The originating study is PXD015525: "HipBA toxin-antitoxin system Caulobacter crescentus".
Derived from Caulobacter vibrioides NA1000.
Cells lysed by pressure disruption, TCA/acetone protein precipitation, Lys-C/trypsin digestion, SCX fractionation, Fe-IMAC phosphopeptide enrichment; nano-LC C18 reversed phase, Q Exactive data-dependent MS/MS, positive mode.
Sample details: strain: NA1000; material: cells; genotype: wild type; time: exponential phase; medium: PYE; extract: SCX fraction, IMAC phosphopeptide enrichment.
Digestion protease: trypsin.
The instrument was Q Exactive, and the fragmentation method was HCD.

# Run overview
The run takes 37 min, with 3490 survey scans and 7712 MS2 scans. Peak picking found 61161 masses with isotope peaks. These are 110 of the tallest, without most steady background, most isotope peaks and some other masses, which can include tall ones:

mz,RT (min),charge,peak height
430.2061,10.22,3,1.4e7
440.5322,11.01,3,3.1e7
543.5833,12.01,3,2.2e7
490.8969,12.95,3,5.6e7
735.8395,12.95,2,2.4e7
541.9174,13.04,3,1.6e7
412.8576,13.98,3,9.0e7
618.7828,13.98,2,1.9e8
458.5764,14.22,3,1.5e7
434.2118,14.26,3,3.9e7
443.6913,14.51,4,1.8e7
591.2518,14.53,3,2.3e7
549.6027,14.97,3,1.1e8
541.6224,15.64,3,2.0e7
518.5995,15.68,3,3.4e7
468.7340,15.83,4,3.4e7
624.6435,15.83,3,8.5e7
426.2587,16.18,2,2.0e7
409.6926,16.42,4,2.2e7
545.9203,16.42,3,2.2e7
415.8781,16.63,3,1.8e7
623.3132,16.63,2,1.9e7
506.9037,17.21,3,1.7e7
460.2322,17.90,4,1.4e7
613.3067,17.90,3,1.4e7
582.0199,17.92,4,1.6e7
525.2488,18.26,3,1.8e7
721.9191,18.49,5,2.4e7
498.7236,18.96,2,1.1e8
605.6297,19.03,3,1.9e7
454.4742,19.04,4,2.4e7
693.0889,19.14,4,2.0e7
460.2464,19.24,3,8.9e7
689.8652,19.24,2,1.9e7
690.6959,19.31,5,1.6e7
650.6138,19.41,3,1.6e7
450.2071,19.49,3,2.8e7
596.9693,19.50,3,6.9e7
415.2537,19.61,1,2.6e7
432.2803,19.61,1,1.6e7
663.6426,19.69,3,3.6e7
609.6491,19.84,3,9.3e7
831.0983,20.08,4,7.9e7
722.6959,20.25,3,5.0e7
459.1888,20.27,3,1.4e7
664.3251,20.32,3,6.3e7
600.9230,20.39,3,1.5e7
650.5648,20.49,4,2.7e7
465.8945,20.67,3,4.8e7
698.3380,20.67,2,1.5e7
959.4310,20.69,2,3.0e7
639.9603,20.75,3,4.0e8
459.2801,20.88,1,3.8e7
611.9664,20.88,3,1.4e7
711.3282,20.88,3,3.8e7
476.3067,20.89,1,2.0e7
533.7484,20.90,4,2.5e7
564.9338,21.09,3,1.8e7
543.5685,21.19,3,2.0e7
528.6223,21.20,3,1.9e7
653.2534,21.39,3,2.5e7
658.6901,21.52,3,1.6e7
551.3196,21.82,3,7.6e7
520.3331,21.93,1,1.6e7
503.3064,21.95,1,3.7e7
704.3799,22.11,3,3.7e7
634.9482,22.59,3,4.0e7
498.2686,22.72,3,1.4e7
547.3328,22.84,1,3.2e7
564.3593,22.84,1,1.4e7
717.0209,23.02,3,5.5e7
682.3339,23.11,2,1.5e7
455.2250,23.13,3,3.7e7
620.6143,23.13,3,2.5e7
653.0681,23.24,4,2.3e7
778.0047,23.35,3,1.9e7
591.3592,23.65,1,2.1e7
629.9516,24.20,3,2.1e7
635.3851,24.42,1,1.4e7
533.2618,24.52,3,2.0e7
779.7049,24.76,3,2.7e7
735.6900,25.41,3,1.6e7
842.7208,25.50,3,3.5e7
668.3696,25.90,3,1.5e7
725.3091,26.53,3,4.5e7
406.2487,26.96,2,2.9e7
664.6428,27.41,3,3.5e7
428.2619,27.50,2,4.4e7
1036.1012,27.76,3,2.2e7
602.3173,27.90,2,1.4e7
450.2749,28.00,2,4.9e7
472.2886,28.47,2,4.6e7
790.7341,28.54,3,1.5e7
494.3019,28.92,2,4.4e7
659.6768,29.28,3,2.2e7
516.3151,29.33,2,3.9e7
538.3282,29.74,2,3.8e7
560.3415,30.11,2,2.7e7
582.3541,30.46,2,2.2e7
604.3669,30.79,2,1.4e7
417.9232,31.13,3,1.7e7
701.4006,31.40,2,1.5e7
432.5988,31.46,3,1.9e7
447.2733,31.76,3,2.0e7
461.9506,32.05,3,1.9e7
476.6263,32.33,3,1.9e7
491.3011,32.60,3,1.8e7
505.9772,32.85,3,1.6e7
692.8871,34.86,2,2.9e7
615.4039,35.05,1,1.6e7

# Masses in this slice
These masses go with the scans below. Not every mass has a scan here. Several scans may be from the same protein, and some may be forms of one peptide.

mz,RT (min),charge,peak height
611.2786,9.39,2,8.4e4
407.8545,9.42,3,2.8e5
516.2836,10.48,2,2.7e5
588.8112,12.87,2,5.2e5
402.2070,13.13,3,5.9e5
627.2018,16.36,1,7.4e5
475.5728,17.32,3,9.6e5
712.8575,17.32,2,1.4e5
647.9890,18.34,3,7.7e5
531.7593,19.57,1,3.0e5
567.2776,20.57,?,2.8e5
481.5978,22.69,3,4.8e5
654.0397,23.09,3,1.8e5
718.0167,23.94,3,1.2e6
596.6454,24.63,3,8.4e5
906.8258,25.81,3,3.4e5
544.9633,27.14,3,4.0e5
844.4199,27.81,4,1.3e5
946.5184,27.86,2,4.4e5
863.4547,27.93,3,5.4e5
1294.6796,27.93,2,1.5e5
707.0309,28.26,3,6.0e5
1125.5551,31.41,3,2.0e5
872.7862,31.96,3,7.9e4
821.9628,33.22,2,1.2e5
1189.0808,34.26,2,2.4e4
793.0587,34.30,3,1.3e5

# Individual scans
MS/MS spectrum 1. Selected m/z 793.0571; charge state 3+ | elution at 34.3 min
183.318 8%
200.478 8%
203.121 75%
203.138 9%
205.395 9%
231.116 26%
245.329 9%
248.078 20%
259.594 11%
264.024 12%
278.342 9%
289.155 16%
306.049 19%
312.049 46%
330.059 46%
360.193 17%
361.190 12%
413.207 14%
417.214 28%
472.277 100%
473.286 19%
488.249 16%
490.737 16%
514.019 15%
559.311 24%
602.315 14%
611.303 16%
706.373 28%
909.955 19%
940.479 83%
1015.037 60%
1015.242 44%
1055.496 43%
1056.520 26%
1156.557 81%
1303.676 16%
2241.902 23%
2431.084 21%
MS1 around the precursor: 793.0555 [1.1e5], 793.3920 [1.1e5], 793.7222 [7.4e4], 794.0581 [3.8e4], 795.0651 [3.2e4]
Possible peptides:
1. MVGGFFLNNQLTDFSFSPVEK 0.90
Annotation: 203.121 [a2+], 231.116 [b2+], 361.190 [internal VGGF], 472.277 [y4+], 559.311 [y5+], 706.373 [y6+], 940.479 [y8+], 1055.496 [y9+], 1156.557 [y10+]

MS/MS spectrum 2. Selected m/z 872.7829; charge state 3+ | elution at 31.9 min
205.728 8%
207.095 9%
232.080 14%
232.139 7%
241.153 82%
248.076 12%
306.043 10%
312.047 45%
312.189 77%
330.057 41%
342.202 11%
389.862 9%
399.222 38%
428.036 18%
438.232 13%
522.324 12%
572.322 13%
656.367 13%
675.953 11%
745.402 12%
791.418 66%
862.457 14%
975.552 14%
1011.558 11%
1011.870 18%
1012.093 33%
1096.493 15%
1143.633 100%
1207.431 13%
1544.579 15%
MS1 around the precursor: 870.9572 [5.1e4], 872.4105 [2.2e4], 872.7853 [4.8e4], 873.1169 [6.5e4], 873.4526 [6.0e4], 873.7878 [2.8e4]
Possible peptides:
1. [Formyl]-VLASGSSADGDVALTTPALAPGDYVLK 0.40
2. another sequence or form 0.60
Annotation: 241.153 [b2+], 312.189 [b3+], 399.222 [b4+], 438.232 [b5-H2O+], 522.324 [y4+], 572.322 [y11++], 791.418 [y7+], 862.457 [y8+], 975.552 [y9+], 1143.633 [y11+]

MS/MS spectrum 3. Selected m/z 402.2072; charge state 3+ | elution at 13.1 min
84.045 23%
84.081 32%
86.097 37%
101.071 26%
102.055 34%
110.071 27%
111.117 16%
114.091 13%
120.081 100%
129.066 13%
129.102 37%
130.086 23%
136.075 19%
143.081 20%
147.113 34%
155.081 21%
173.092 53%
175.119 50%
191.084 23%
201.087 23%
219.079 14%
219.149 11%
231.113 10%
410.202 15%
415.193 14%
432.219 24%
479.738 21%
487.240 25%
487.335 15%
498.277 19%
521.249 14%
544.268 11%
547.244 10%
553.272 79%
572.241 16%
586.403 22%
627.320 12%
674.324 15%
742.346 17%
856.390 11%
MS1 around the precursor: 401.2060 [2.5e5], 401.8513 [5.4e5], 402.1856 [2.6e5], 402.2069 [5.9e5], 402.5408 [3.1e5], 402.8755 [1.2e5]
Possible peptides:
1. VFRAPSDQER 0.99
Annotation: 84.045 [imm(E-H2O)], 101.071 [imm(Q)], 102.055 [imm(E)], 120.081 [imm(F)], 175.119 [y1+], 219.149 [a2+], 415.193 [y3-NH3+], 432.219 [y3+], 479.738 [y8++], 544.268 [y9-H2O++], 547.244 [y4+], 553.272 [y9++]
Probable second peptide in the scan: AEFNDESHVR (3+), giving 201.087 [b2+], 498.277 [y4+], 627.320 [y5+], 742.346 [y6+], 856.390 [y7+]

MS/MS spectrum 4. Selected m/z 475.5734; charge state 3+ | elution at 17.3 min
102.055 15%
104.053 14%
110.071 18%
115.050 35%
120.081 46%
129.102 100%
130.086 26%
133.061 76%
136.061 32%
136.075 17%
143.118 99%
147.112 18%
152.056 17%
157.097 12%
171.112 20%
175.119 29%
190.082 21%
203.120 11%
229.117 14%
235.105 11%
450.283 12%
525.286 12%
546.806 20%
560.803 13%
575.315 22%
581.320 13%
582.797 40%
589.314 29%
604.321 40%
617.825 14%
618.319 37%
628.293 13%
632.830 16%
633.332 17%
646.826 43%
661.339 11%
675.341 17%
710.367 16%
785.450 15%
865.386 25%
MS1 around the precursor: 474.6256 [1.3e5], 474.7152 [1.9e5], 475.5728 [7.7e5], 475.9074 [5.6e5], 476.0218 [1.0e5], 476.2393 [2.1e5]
Possible peptides:
1. DWRPVAREPGAGGG 0.90
Annotation: 102.055 [imm(E)], 115.050 [y2-H2O+], 133.061 [y2+], 190.082 [y3+], 582.797 [b10++], 618.319 [b11++], 646.826 [b12++], 675.341 [b13++]

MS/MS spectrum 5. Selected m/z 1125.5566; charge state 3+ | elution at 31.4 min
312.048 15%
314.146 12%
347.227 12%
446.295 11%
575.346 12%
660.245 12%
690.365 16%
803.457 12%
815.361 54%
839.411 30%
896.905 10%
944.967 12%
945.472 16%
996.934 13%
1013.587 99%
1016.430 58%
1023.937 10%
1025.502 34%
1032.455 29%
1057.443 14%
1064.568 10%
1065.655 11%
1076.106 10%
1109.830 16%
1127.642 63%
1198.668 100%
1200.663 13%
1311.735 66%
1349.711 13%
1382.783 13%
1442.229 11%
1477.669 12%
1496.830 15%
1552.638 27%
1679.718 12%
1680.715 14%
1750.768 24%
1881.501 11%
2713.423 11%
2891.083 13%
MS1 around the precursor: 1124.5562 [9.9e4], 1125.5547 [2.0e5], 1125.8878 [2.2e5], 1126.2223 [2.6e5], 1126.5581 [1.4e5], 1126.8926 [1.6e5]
Possible peptides:
1. AMMGTGEGTGEDRALMAAQNAIANPLLDEVSLK 0.90
Annotation: 314.146 [internal AQN], 347.227 [y3+], 446.295 [y4+], 575.346 [y5+], 660.245 [b7-H2O+], 690.365 [y6+], 803.457 [y7+], 996.934 [b20++], 1013.587 [y9+], 1023.937 [b21-NH3++], 1032.455 [b21++], 1127.642 [y10+], 1198.668 [y11+], 1311.735 [y12+], 1382.783 [y13+], 1442.229 [y28++], 1477.669 [b15+], 1496.830 [y14+], 1679.718 [b17+], 1680.715 [b17+ M+1], 1750.768 [b18+]

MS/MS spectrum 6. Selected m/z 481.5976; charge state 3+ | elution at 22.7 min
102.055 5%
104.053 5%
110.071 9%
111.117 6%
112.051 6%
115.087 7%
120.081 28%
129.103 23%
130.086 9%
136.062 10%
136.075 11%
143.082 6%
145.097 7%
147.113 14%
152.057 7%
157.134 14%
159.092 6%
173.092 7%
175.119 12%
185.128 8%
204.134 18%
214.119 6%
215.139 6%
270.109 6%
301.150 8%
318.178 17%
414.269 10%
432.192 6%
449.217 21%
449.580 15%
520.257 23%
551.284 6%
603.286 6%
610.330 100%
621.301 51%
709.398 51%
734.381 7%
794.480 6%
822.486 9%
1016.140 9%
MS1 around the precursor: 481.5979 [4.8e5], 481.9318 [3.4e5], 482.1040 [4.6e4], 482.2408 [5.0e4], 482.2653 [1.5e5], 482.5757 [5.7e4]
Possible peptides:
1. AIRPGDVLTAMNGK 0.99
Annotation: 104.053 [imm(M)], 129.103 [y1-H2O+], 130.086 [y1-NH3+], 145.097 [internal TA-CO], 147.113 [y1+], 157.134 [a2+], 173.092 [internal TA], 185.128 [b2+], 204.134 [y2+], 215.139 [internal LT], 270.109 [internal PGD], 301.150 [y3-NH3+], 318.178 [y3+], 432.192 [y4-NH3+], 449.217 [y4+], 520.257 [y5+], 603.286 [y6-H2O+], 610.330 [b6+], 621.301 [y6+], 709.398 [b7+], 734.381 [y7+], 822.486 [b8+]

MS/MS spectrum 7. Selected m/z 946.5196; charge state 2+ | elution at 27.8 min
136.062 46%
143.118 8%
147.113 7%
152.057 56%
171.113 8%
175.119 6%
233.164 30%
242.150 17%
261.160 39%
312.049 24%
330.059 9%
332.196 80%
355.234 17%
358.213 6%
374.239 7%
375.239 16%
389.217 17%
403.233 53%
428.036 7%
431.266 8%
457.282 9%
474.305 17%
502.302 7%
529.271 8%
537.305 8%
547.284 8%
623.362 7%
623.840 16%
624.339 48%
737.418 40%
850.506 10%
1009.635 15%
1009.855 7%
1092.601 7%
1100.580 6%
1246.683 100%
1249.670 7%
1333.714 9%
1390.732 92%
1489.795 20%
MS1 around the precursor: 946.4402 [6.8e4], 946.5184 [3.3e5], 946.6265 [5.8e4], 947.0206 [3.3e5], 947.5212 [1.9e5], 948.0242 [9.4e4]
Possible peptides:
1. FLAAVGSPGGNAILSYNLK 0.99
Annotation: 143.118 [internal AV-CO], 147.113 [y1+], 171.113 [internal AV], 233.164 [a2+], 242.150 [internal AAV], 261.160 [b2+], 332.196 [b3+], 355.234 [internal LAAV], 374.239 [y3+], 375.239 [a4+], 403.233 [b4+], 474.305 [a5+], 502.302 [b5+], 537.305 [y4+], 623.840 [y12++], 624.339 [y5+], 737.418 [y6+], 850.506 [y7+], 1092.601 [y10+], 1246.683 [y12+], 1333.714 [y13+], 1390.732 [y14+], 1489.795 [y15+]

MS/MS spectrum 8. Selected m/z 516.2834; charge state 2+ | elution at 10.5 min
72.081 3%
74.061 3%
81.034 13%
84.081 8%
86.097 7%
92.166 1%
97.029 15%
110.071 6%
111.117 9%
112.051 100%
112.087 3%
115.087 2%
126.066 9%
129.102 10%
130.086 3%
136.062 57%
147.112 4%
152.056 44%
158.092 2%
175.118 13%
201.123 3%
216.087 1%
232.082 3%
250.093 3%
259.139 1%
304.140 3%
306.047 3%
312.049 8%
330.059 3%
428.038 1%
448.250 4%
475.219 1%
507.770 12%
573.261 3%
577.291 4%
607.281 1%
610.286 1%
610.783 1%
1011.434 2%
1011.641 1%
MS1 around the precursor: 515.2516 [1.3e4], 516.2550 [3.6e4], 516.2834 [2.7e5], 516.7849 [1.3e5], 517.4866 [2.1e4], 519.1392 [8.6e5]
Possible peptides:
1. RGAGLETATR 0.90
Annotation: 74.061 [imm(T)], 86.097 [imm(L/I)], 112.087 [imm(R-NH3)], 158.092 [y1-NH3+], 175.118 [y1+], 259.139 [y2-NH3+], 448.250 [y4+], 507.770 [precursor-NH3++], 577.291 [y5+]

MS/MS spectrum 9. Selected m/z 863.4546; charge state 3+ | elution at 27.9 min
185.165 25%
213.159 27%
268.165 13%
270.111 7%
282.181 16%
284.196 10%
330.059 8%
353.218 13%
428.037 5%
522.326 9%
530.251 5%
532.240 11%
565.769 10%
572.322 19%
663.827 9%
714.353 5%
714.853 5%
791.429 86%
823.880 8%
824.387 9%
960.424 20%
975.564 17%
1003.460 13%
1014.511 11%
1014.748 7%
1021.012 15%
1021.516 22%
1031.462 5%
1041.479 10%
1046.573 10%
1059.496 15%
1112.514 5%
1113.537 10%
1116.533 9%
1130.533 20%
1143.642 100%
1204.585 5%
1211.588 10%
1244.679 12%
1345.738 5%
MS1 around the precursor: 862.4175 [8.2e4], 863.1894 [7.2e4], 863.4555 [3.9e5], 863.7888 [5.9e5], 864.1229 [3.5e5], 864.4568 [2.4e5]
Possible peptides:
1. VLASGSSADGDVALTTPALAPGDYVLK 0.90
Annotation: 185.165 [a2+], 213.159 [b2+], 282.181 [internal PAL], 284.196 [b3+], 353.218 [b4-H2O+], 522.326 [y4+], 532.240 [internal PGDYV], 572.322 [y11++], 791.429 [y7+], 960.424 [b11+], 975.564 [y9+], 1041.479 [b12-H2O+], 1046.573 [y10+], 1059.496 [b12+], 1112.514 [b13-H2O+], 1130.533 [b13+], 1143.642 [y11+], 1244.679 [y12+], 1345.738 [y13+]

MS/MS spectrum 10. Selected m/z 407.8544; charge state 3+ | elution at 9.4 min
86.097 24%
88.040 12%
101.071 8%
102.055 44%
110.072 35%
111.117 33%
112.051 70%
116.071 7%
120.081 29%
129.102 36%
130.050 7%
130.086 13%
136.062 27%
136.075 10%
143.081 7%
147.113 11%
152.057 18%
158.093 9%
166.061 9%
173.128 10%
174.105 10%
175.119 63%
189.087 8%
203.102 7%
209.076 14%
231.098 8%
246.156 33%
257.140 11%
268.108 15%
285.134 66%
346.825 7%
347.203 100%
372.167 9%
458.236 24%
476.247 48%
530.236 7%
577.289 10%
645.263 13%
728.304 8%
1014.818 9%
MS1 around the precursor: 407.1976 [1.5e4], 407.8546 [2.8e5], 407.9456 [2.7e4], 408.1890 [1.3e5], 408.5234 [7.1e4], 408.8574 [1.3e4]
Possible peptides:
1. FHSTGDTETAR 0.99
Annotation: 88.040 [imm(D)], 102.055 [imm(E)], 110.072 [imm(H)], 120.081 [imm(F)], 158.093 [y1-NH3+], 174.105 [y3++], 175.119 [y1+], 189.087 [internal ST], 203.102 [internal TE-CO], 231.098 [internal TE], 246.156 [y2+], 257.140 [a2+], 285.134 [b2+], 347.203 [y3+], 372.167 [b3+], 458.236 [y4-H2O+], 476.247 [y4+], 530.236 [b5+], 577.289 [y5+], 645.263 [b6+], 728.304 [b7-H2O+]

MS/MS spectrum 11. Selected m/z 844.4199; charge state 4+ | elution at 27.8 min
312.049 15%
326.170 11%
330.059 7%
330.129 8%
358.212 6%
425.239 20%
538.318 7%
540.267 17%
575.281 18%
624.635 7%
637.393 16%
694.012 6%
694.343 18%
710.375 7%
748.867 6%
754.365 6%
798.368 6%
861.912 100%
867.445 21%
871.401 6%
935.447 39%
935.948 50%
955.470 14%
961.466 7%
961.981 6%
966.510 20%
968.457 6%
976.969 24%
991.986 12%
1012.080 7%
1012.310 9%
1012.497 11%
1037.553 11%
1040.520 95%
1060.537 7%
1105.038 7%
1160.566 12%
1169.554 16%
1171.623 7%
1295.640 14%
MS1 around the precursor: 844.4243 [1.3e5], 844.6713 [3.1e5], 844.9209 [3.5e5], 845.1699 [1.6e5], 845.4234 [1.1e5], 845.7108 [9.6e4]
Possible peptides:
1. IVDPLVDDVAEEPLFPENNYYEERRPQK 0.90
Annotation: 326.170 [internal DPL], 330.129 [internal VDD], 358.212 [internal PLF], 425.239 [b4+], 538.318 [b5+], 540.267 [internal PLVDD], 637.393 [b6+], 694.012 [y16+++], 748.867 [y11++], 861.912 [y13++], 867.445 [b8+], 935.447 [y14++], 935.948 [y14++ M+1], 966.510 [b9+], 991.986 [y15++], 1037.553 [b10+], 1040.520 [y16++], 1105.038 [y17++], 1160.566 [y18-H2O++], 1169.554 [y18++], 1295.640 [b12+]

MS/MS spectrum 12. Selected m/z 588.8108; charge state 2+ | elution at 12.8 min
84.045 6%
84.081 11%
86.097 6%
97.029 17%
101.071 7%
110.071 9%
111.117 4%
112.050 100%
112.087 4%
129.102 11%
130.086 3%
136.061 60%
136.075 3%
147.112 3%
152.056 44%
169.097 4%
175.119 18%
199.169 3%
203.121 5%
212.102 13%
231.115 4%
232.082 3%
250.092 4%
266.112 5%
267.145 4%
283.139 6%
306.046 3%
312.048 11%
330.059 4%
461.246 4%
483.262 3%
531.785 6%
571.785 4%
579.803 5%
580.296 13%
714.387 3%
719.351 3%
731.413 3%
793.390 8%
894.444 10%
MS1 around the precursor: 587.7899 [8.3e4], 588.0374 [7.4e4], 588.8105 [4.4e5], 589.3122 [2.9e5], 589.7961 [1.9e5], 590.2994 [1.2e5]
Possible peptides:
1. NPAYAETVRR 0.99
Annotation: 84.045 [imm(E-H2O)], 112.087 [imm(R-NH3)], 136.075 [imm(Y)], 175.119 [y1+], 212.102 [b2+], 266.112 [b3-NH3+], 283.139 [b3+], 483.262 [y8++], 531.785 [y9++], 579.803 [precursor-H2O++], 580.296 [precursor-NH3++], 714.387 [y6-NH3+], 731.413 [y6+]

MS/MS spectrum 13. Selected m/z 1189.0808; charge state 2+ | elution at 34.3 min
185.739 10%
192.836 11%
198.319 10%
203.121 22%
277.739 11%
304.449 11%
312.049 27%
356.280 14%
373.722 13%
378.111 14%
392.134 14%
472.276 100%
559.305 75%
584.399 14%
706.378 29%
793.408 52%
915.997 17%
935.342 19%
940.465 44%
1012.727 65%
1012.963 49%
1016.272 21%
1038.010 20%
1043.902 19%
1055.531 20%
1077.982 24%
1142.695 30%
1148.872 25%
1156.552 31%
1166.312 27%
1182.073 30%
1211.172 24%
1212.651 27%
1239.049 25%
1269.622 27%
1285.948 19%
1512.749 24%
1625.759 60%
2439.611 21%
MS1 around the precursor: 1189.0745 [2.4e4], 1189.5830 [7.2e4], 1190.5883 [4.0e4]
The same neutral mass as scan 1, at another charge and at about the same time. Shared peaks include scan 1's y4+, y5+, y6+, y8+ and y10+.
Possible peptides:
1. MVGGFFLNNQLTDFSFSPVEK 0.90
Annotation: 203.121 [a2+], 472.276 [y4+], 559.305 [y5+], 706.378 [y6+], 793.408 [y7+], 940.465 [y8+], 1156.552 [y10+], 1269.622 [y11+], 1625.759 [y14+]

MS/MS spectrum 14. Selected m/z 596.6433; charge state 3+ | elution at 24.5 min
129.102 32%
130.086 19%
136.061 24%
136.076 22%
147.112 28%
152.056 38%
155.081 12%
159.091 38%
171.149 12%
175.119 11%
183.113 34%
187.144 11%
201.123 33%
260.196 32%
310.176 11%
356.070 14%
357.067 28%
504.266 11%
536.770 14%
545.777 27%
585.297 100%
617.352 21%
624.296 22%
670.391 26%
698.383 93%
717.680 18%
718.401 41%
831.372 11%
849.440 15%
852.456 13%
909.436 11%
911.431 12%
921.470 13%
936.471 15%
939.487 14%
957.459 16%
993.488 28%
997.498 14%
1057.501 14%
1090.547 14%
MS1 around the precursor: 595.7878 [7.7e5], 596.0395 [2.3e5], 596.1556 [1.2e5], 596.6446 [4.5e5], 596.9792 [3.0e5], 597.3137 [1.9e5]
Possible peptides:
1. LREGELPGSMTLEDLK 0.99
Annotation: 129.102 [y1-H2O+], 130.086 [y1-NH3+], 147.112 [y1+], 155.081 [internal PG], 260.196 [y2+], 504.266 [y4+], 536.770 [y10-H2O++], 545.777 [y10++], 585.297 [b5+], 617.352 [y5+], 670.391 [a6+], 698.383 [b6+], 718.401 [y6+], 849.440 [y7+], 852.456 [b8+], 921.470 [b9-H2O+], 936.471 [y8+], 939.487 [b9+], 993.488 [y9+], 1090.547 [y10+]

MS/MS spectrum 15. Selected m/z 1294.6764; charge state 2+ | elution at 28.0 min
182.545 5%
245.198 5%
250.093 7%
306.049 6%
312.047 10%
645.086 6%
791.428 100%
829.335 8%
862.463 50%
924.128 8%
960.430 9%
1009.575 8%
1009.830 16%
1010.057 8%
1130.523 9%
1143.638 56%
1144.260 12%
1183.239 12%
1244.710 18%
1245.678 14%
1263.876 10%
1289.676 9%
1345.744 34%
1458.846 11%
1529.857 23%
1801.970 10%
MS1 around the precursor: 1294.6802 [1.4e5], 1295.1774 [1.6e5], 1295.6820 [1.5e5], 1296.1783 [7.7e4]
Same neutral mass as scan 9, at another charge and at about the same time. Recurring here: scan 9's b11+, b13+, y7+, y11+ and y13+.
Possible peptides:
1. VLASGSSADGDVALTTPALAPGDYVLK 0.90
Annotation: 791.428 [y7+], 862.463 [y8+], 960.430 [b11+], 1130.523 [b13+], 1143.638 [y11+], 1244.710 [y12+], 1345.744 [y13+], 1458.846 [y14+], 1529.857 [y15+]

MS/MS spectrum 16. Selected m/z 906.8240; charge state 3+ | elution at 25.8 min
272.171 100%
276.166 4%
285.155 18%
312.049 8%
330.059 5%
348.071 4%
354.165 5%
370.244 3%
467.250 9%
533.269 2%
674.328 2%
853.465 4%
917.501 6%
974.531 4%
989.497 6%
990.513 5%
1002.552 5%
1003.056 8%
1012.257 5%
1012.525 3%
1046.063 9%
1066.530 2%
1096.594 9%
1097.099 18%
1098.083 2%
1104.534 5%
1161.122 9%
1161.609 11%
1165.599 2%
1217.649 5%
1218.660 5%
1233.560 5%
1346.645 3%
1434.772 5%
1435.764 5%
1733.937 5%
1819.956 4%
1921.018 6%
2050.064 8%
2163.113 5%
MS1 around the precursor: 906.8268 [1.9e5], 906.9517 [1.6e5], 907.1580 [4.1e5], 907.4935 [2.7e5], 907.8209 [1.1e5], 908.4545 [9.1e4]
Possible peptides:
1. VGQLETSGLQGVIVRPGNVLEGGADPR 0.90
Annotation: 272.171 [y2+], 285.155 [b3+], 853.465 [y17++], 917.501 [y18++], 1002.552 [y20++], 1003.056 [y20++ M+1], 1046.063 [y21++], 1066.530 [y11-H2O+], 1096.594 [y22++], 1097.099 [y22++ M+1], 1161.122 [y23++], 1217.649 [y24++]

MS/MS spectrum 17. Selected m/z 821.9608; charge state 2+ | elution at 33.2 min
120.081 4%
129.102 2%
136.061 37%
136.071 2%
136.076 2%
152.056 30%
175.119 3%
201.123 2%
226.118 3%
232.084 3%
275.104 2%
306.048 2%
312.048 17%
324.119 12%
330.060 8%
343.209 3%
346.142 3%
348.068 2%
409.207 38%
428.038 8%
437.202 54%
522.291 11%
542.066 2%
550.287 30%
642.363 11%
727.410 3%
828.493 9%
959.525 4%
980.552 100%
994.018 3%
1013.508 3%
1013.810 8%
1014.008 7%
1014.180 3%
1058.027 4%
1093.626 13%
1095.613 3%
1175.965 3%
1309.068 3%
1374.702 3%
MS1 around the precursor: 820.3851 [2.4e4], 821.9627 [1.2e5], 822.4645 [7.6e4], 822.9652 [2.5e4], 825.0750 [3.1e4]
Possible peptides:
1. [Gln->pyro-Glu]-QPDLLIPGVIAAEPAR 0.90
Annotation: 175.119 [y1+], 324.119 [b3+], 343.209 [y3+], 409.207 [a4+], 437.202 [b4+], 522.291 [a5+], 550.287 [b5+], 727.410 [y7+], 980.552 [y10+], 1093.626 [y11+]

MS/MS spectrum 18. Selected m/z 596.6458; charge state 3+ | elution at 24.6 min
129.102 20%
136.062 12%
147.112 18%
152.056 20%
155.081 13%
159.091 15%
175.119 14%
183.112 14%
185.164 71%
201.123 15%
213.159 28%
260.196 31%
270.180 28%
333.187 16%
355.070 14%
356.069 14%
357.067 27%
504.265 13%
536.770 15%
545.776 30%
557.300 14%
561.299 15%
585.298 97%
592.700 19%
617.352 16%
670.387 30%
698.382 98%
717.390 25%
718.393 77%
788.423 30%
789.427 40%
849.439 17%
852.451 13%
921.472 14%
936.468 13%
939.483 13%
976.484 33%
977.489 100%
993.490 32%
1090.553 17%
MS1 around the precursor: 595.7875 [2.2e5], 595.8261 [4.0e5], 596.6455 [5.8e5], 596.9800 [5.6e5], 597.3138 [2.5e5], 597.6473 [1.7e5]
Same precursor as scan 14 and at about the same time. The peaks in common include that scan's y4+, y5+, y6+, y7+, y8+, y9+, y10+ and y10++.
Possible peptides:
1. LREGELPGSMTLEDLK 0.99
Annotation: 129.102 [y1-H2O+], 147.112 [y1+], 155.081 [internal PG], 260.196 [y2+], 504.265 [y4+], 536.770 [y10-H2O++], 545.776 [y10++], 557.300 [a5+], 585.298 [b5+], 617.352 [y5+], 670.387 [a6+], 698.382 [b6+], 718.393 [y6+], 849.439 [y7+], 852.451 [b8+], 921.472 [b9-H2O+], 936.468 [y8+], 939.483 [b9+], 993.490 [y9+], 1090.553 [y10+]

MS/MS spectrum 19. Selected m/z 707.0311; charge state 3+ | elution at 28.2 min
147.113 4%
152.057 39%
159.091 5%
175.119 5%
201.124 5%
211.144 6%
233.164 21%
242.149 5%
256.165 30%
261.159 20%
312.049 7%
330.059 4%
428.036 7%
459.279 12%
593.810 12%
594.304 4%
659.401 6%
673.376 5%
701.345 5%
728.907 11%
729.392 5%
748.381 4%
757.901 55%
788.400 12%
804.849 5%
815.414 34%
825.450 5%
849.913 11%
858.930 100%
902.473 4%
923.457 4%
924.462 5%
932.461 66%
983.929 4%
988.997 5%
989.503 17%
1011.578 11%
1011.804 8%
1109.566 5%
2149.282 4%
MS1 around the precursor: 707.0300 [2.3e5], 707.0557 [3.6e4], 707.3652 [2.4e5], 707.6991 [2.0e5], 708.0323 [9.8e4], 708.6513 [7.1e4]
Possible peptides:
1. AALFSDVGTAGLLDDVDRQR 0.99
Annotation: 175.119 [y1+], 233.164 [internal LF-CO], 242.149 [internal AGL], 256.165 [b3+], 261.159 [internal LF], 459.279 [y3+], 593.810 [y10++], 673.376 [y5+], 757.901 [y14++], 788.400 [y6+], 815.414 [y15++], 849.913 [y16-H2O++], 858.930 [y16++], 923.457 [y17-H2O++], 932.461 [y17++], 988.997 [y18++]

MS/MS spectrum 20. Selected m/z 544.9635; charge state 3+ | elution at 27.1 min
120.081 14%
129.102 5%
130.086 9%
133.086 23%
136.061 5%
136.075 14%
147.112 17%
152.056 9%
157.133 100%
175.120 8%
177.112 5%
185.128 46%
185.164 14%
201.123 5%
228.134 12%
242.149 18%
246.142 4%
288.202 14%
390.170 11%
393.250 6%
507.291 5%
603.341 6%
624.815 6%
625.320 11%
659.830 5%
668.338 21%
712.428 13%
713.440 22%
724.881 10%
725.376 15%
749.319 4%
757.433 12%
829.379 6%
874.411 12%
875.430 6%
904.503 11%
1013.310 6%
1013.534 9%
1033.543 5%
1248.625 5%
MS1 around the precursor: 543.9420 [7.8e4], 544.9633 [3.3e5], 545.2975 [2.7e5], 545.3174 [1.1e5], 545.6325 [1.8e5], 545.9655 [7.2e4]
Possible peptides:
1. AILSTNEFHLNFVK 0.99
Annotation: 120.081 [imm(F)], 129.102 [y1-H2O+], 130.086 [y1-NH3+], 147.112 [y1+], 157.133 [a2+], 185.128 [b2+], 201.123 [internal LS], 228.134 [internal LN], 393.250 [y3+], 507.291 [y4+], 603.341 [y5-NH3+], 624.815 [y10++], 659.830 [y11-NH3++], 668.338 [y11++], 724.881 [y12++], 725.376 [y12++ M+1], 757.433 [y6+], 904.503 [y7+], 1033.543 [y8+], 1248.625 [y10+]

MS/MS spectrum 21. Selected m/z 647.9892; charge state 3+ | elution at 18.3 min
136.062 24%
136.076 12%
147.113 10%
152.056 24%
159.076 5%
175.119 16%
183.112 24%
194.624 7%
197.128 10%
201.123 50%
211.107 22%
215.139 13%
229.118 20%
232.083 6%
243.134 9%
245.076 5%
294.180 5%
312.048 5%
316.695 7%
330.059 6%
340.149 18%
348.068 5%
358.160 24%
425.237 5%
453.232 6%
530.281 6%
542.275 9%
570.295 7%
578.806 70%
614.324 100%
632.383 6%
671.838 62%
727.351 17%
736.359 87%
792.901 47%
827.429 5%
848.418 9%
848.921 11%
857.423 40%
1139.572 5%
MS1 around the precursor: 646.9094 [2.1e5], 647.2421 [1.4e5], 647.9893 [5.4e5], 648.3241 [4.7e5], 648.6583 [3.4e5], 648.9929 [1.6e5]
Possible peptides:
1. EVEIEDAPGSAPDRTSLR 0.99
Annotation: 159.076 [internal SA], 175.119 [y1+], 201.123 [a2+], 211.107 [b2-H2O+], 215.139 [internal EI-CO], 229.118 [b2+], 243.134 [internal EI], 245.076 [internal ED], 316.695 [y5++], 340.149 [b3-H2O+], 358.160 [b3+], 453.232 [b4-H2O+], 530.281 [y10++], 570.295 [y11-NH3++], 578.806 [y11++], 614.324 [y12++], 632.383 [y5+], 671.838 [y13++], 727.351 [y14-H2O++], 736.359 [y14++], 792.901 [y15++], 827.429 [y7-NH3+], 848.418 [y16-H2O++], 848.921 [y16-H2O++ M+1], 857.423 [y16++], 1139.572 [y11-NH3+]

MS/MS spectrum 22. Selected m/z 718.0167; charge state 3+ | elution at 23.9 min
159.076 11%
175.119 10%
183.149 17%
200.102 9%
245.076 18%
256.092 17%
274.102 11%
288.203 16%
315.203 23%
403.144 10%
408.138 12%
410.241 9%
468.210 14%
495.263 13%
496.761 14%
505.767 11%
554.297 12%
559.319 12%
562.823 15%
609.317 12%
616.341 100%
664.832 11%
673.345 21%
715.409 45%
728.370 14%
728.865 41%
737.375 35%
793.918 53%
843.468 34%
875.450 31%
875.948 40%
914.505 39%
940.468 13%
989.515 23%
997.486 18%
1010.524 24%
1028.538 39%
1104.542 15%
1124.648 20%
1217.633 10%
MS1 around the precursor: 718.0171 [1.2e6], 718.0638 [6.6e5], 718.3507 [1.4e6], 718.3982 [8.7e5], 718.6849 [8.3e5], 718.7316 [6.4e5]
Possible peptides:
1. ASDEYLQQLDGFGRQEPAK 0.99
Annotation: 159.076 [b2+], 245.076 [internal DE], 256.092 [b3-H2O+], 274.102 [b3+], 315.203 [y3+], 403.144 [b4+], 408.138 [internal DEY], 495.263 [y9++], 554.297 [y5-H2O+], 609.317 [y11++], 664.832 [y12-NH3++], 673.345 [y12++], 728.370 [y13-H2O++], 728.865 [y13-NH3++], 737.375 [y13++], 793.918 [y14++], 875.450 [y15++], 875.948 [y15++ M+1], 989.515 [y9+], 997.486 [y17++], 1104.542 [y10+], 1217.633 [y11+]
Probable second peptide in the scan: IARPDLTSSSPIAQVGAAELR (3+), giving 175.119 [y1+], 288.203 [y2+], 559.319 [y5+], 616.341 [y6+], 715.409 [y7+], 843.468 [y8+], 914.505 [y9+], 1028.538 [b10+], 1124.648 [y11+]

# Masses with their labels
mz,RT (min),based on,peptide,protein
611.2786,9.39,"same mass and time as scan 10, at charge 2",FHSTGDTETAR,Glycosyltransferase (A0A0H3C5G9)
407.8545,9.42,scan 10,FHSTGDTETAR,Glycosyltransferase (A0A0H3C5G9)
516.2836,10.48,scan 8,RGAGLETATR,pepA
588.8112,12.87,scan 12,NPAYAETVRR,Glutathione hydrolase proenzyme (A0A0H3C5S0)
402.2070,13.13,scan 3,VFRAPSDQER,lysS
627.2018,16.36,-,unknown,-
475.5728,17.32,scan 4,DWRPVAREPGAGGG,pepA
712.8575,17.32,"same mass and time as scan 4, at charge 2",DWRPVAREPGAGGG,pepA
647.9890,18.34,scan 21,EVEIEDAPGSAPDRTSLR,bamA
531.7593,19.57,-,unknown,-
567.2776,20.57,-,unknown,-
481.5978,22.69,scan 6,AIRPGDVLTAMNGK,pepA
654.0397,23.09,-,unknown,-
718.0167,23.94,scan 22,ASDEYLQQLDGFGRQEPAK,lysS
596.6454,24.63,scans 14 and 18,LREGELPGSMTLEDLK,Glutathione hydrolase proenzyme (A0A0H3C5S0)
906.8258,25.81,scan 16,VGQLETSGLQGVIVRPGNVLEGGADPR,Glutathione hydrolase proenzyme (A0A0H3C5S0)
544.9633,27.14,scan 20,AILSTNEFHLNFVK,Glycosyltransferase (A0A0H3C5G9)
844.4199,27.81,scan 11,IVDPLVDDVAEEPLFPENNYYEERRPQK,ftsZ
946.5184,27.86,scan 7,FLAAVGSPGGNAILSYNLK,Glutathione hydrolase proenzyme (A0A0H3C5S0)
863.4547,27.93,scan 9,VLASGSSADGDVALTTPALAPGDYVLK,Uncharacterized protein (A0A0H3C692)
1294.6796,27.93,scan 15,VLASGSSADGDVALTTPALAPGDYVLK,Uncharacterized protein (A0A0H3C692)
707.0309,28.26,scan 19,AALFSDVGTAGLLDDVDRQR,bamA
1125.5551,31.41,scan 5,AMMGTGEGTGEDRALMAAQNAIANPLLDEVSLK,ftsZ
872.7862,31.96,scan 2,[Formyl]-VLASGSSADGDVALTTPALAPGDYVLK (only a guess),"Uncharacterized protein (A0A0H3C692), if the peptide is right"
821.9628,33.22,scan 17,[Gln->pyro-Glu]-QPDLLIPGVIAAEPAR,Nicotinate-nucleotide--dimethylbenzimidazole phosphoribosyltransferase (A0A0H3C745)
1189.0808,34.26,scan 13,MVGGFFLNNQLTDFSFSPVEK,Glutathione hydrolase proenzyme (A0A0H3C5S0)
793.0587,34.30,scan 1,MVGGFFLNNQLTDFSFSPVEK,Glutathione hydrolase proenzyme (A0A0H3C5S0)

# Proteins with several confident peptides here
- Scans 1, 7, 12, 13, 14, 16 and 18: 5 peptides of Glutathione hydrolase proenzyme (CCNA_00565, A0A0H3C5S0). These scans cover residues 223-232, 254-269, 425-445, 476-494 and 546-572 of its 580 residues.
- Scans 3 and 22: 2 peptides of Lysine--tRNA ligase (lysS, B8GXH3). These scans cover residues 365-383 and 463-472 of its 552 residues.
- Scans 4, 6 and 8: 3 peptides of Probable cytosol aminopeptidase (pepA, A0A0H3C759). These scans cover residues 72-81, 355-368 and 524-537 of its 537 residues.
- Scans 5 and 11: 2 peptides of Cell division protein FtsZ (ftsZ, B8H080). These scans cover residues 227-259 and 420-447 of its 508 residues.
- Scans 10 and 20: 2 peptides of Glycosyltransferase (CCNA_00466, A0A0H3C5G9). These scans cover residues 137-147 and 171-184 of its 414 residues.
- Scans 19 and 21: 2 peptides of Outer membrane protein assembly factor BamA (bamA, A0A0H3C9L0). These scans cover residues 413-430 and 708-727 of its 787 residues.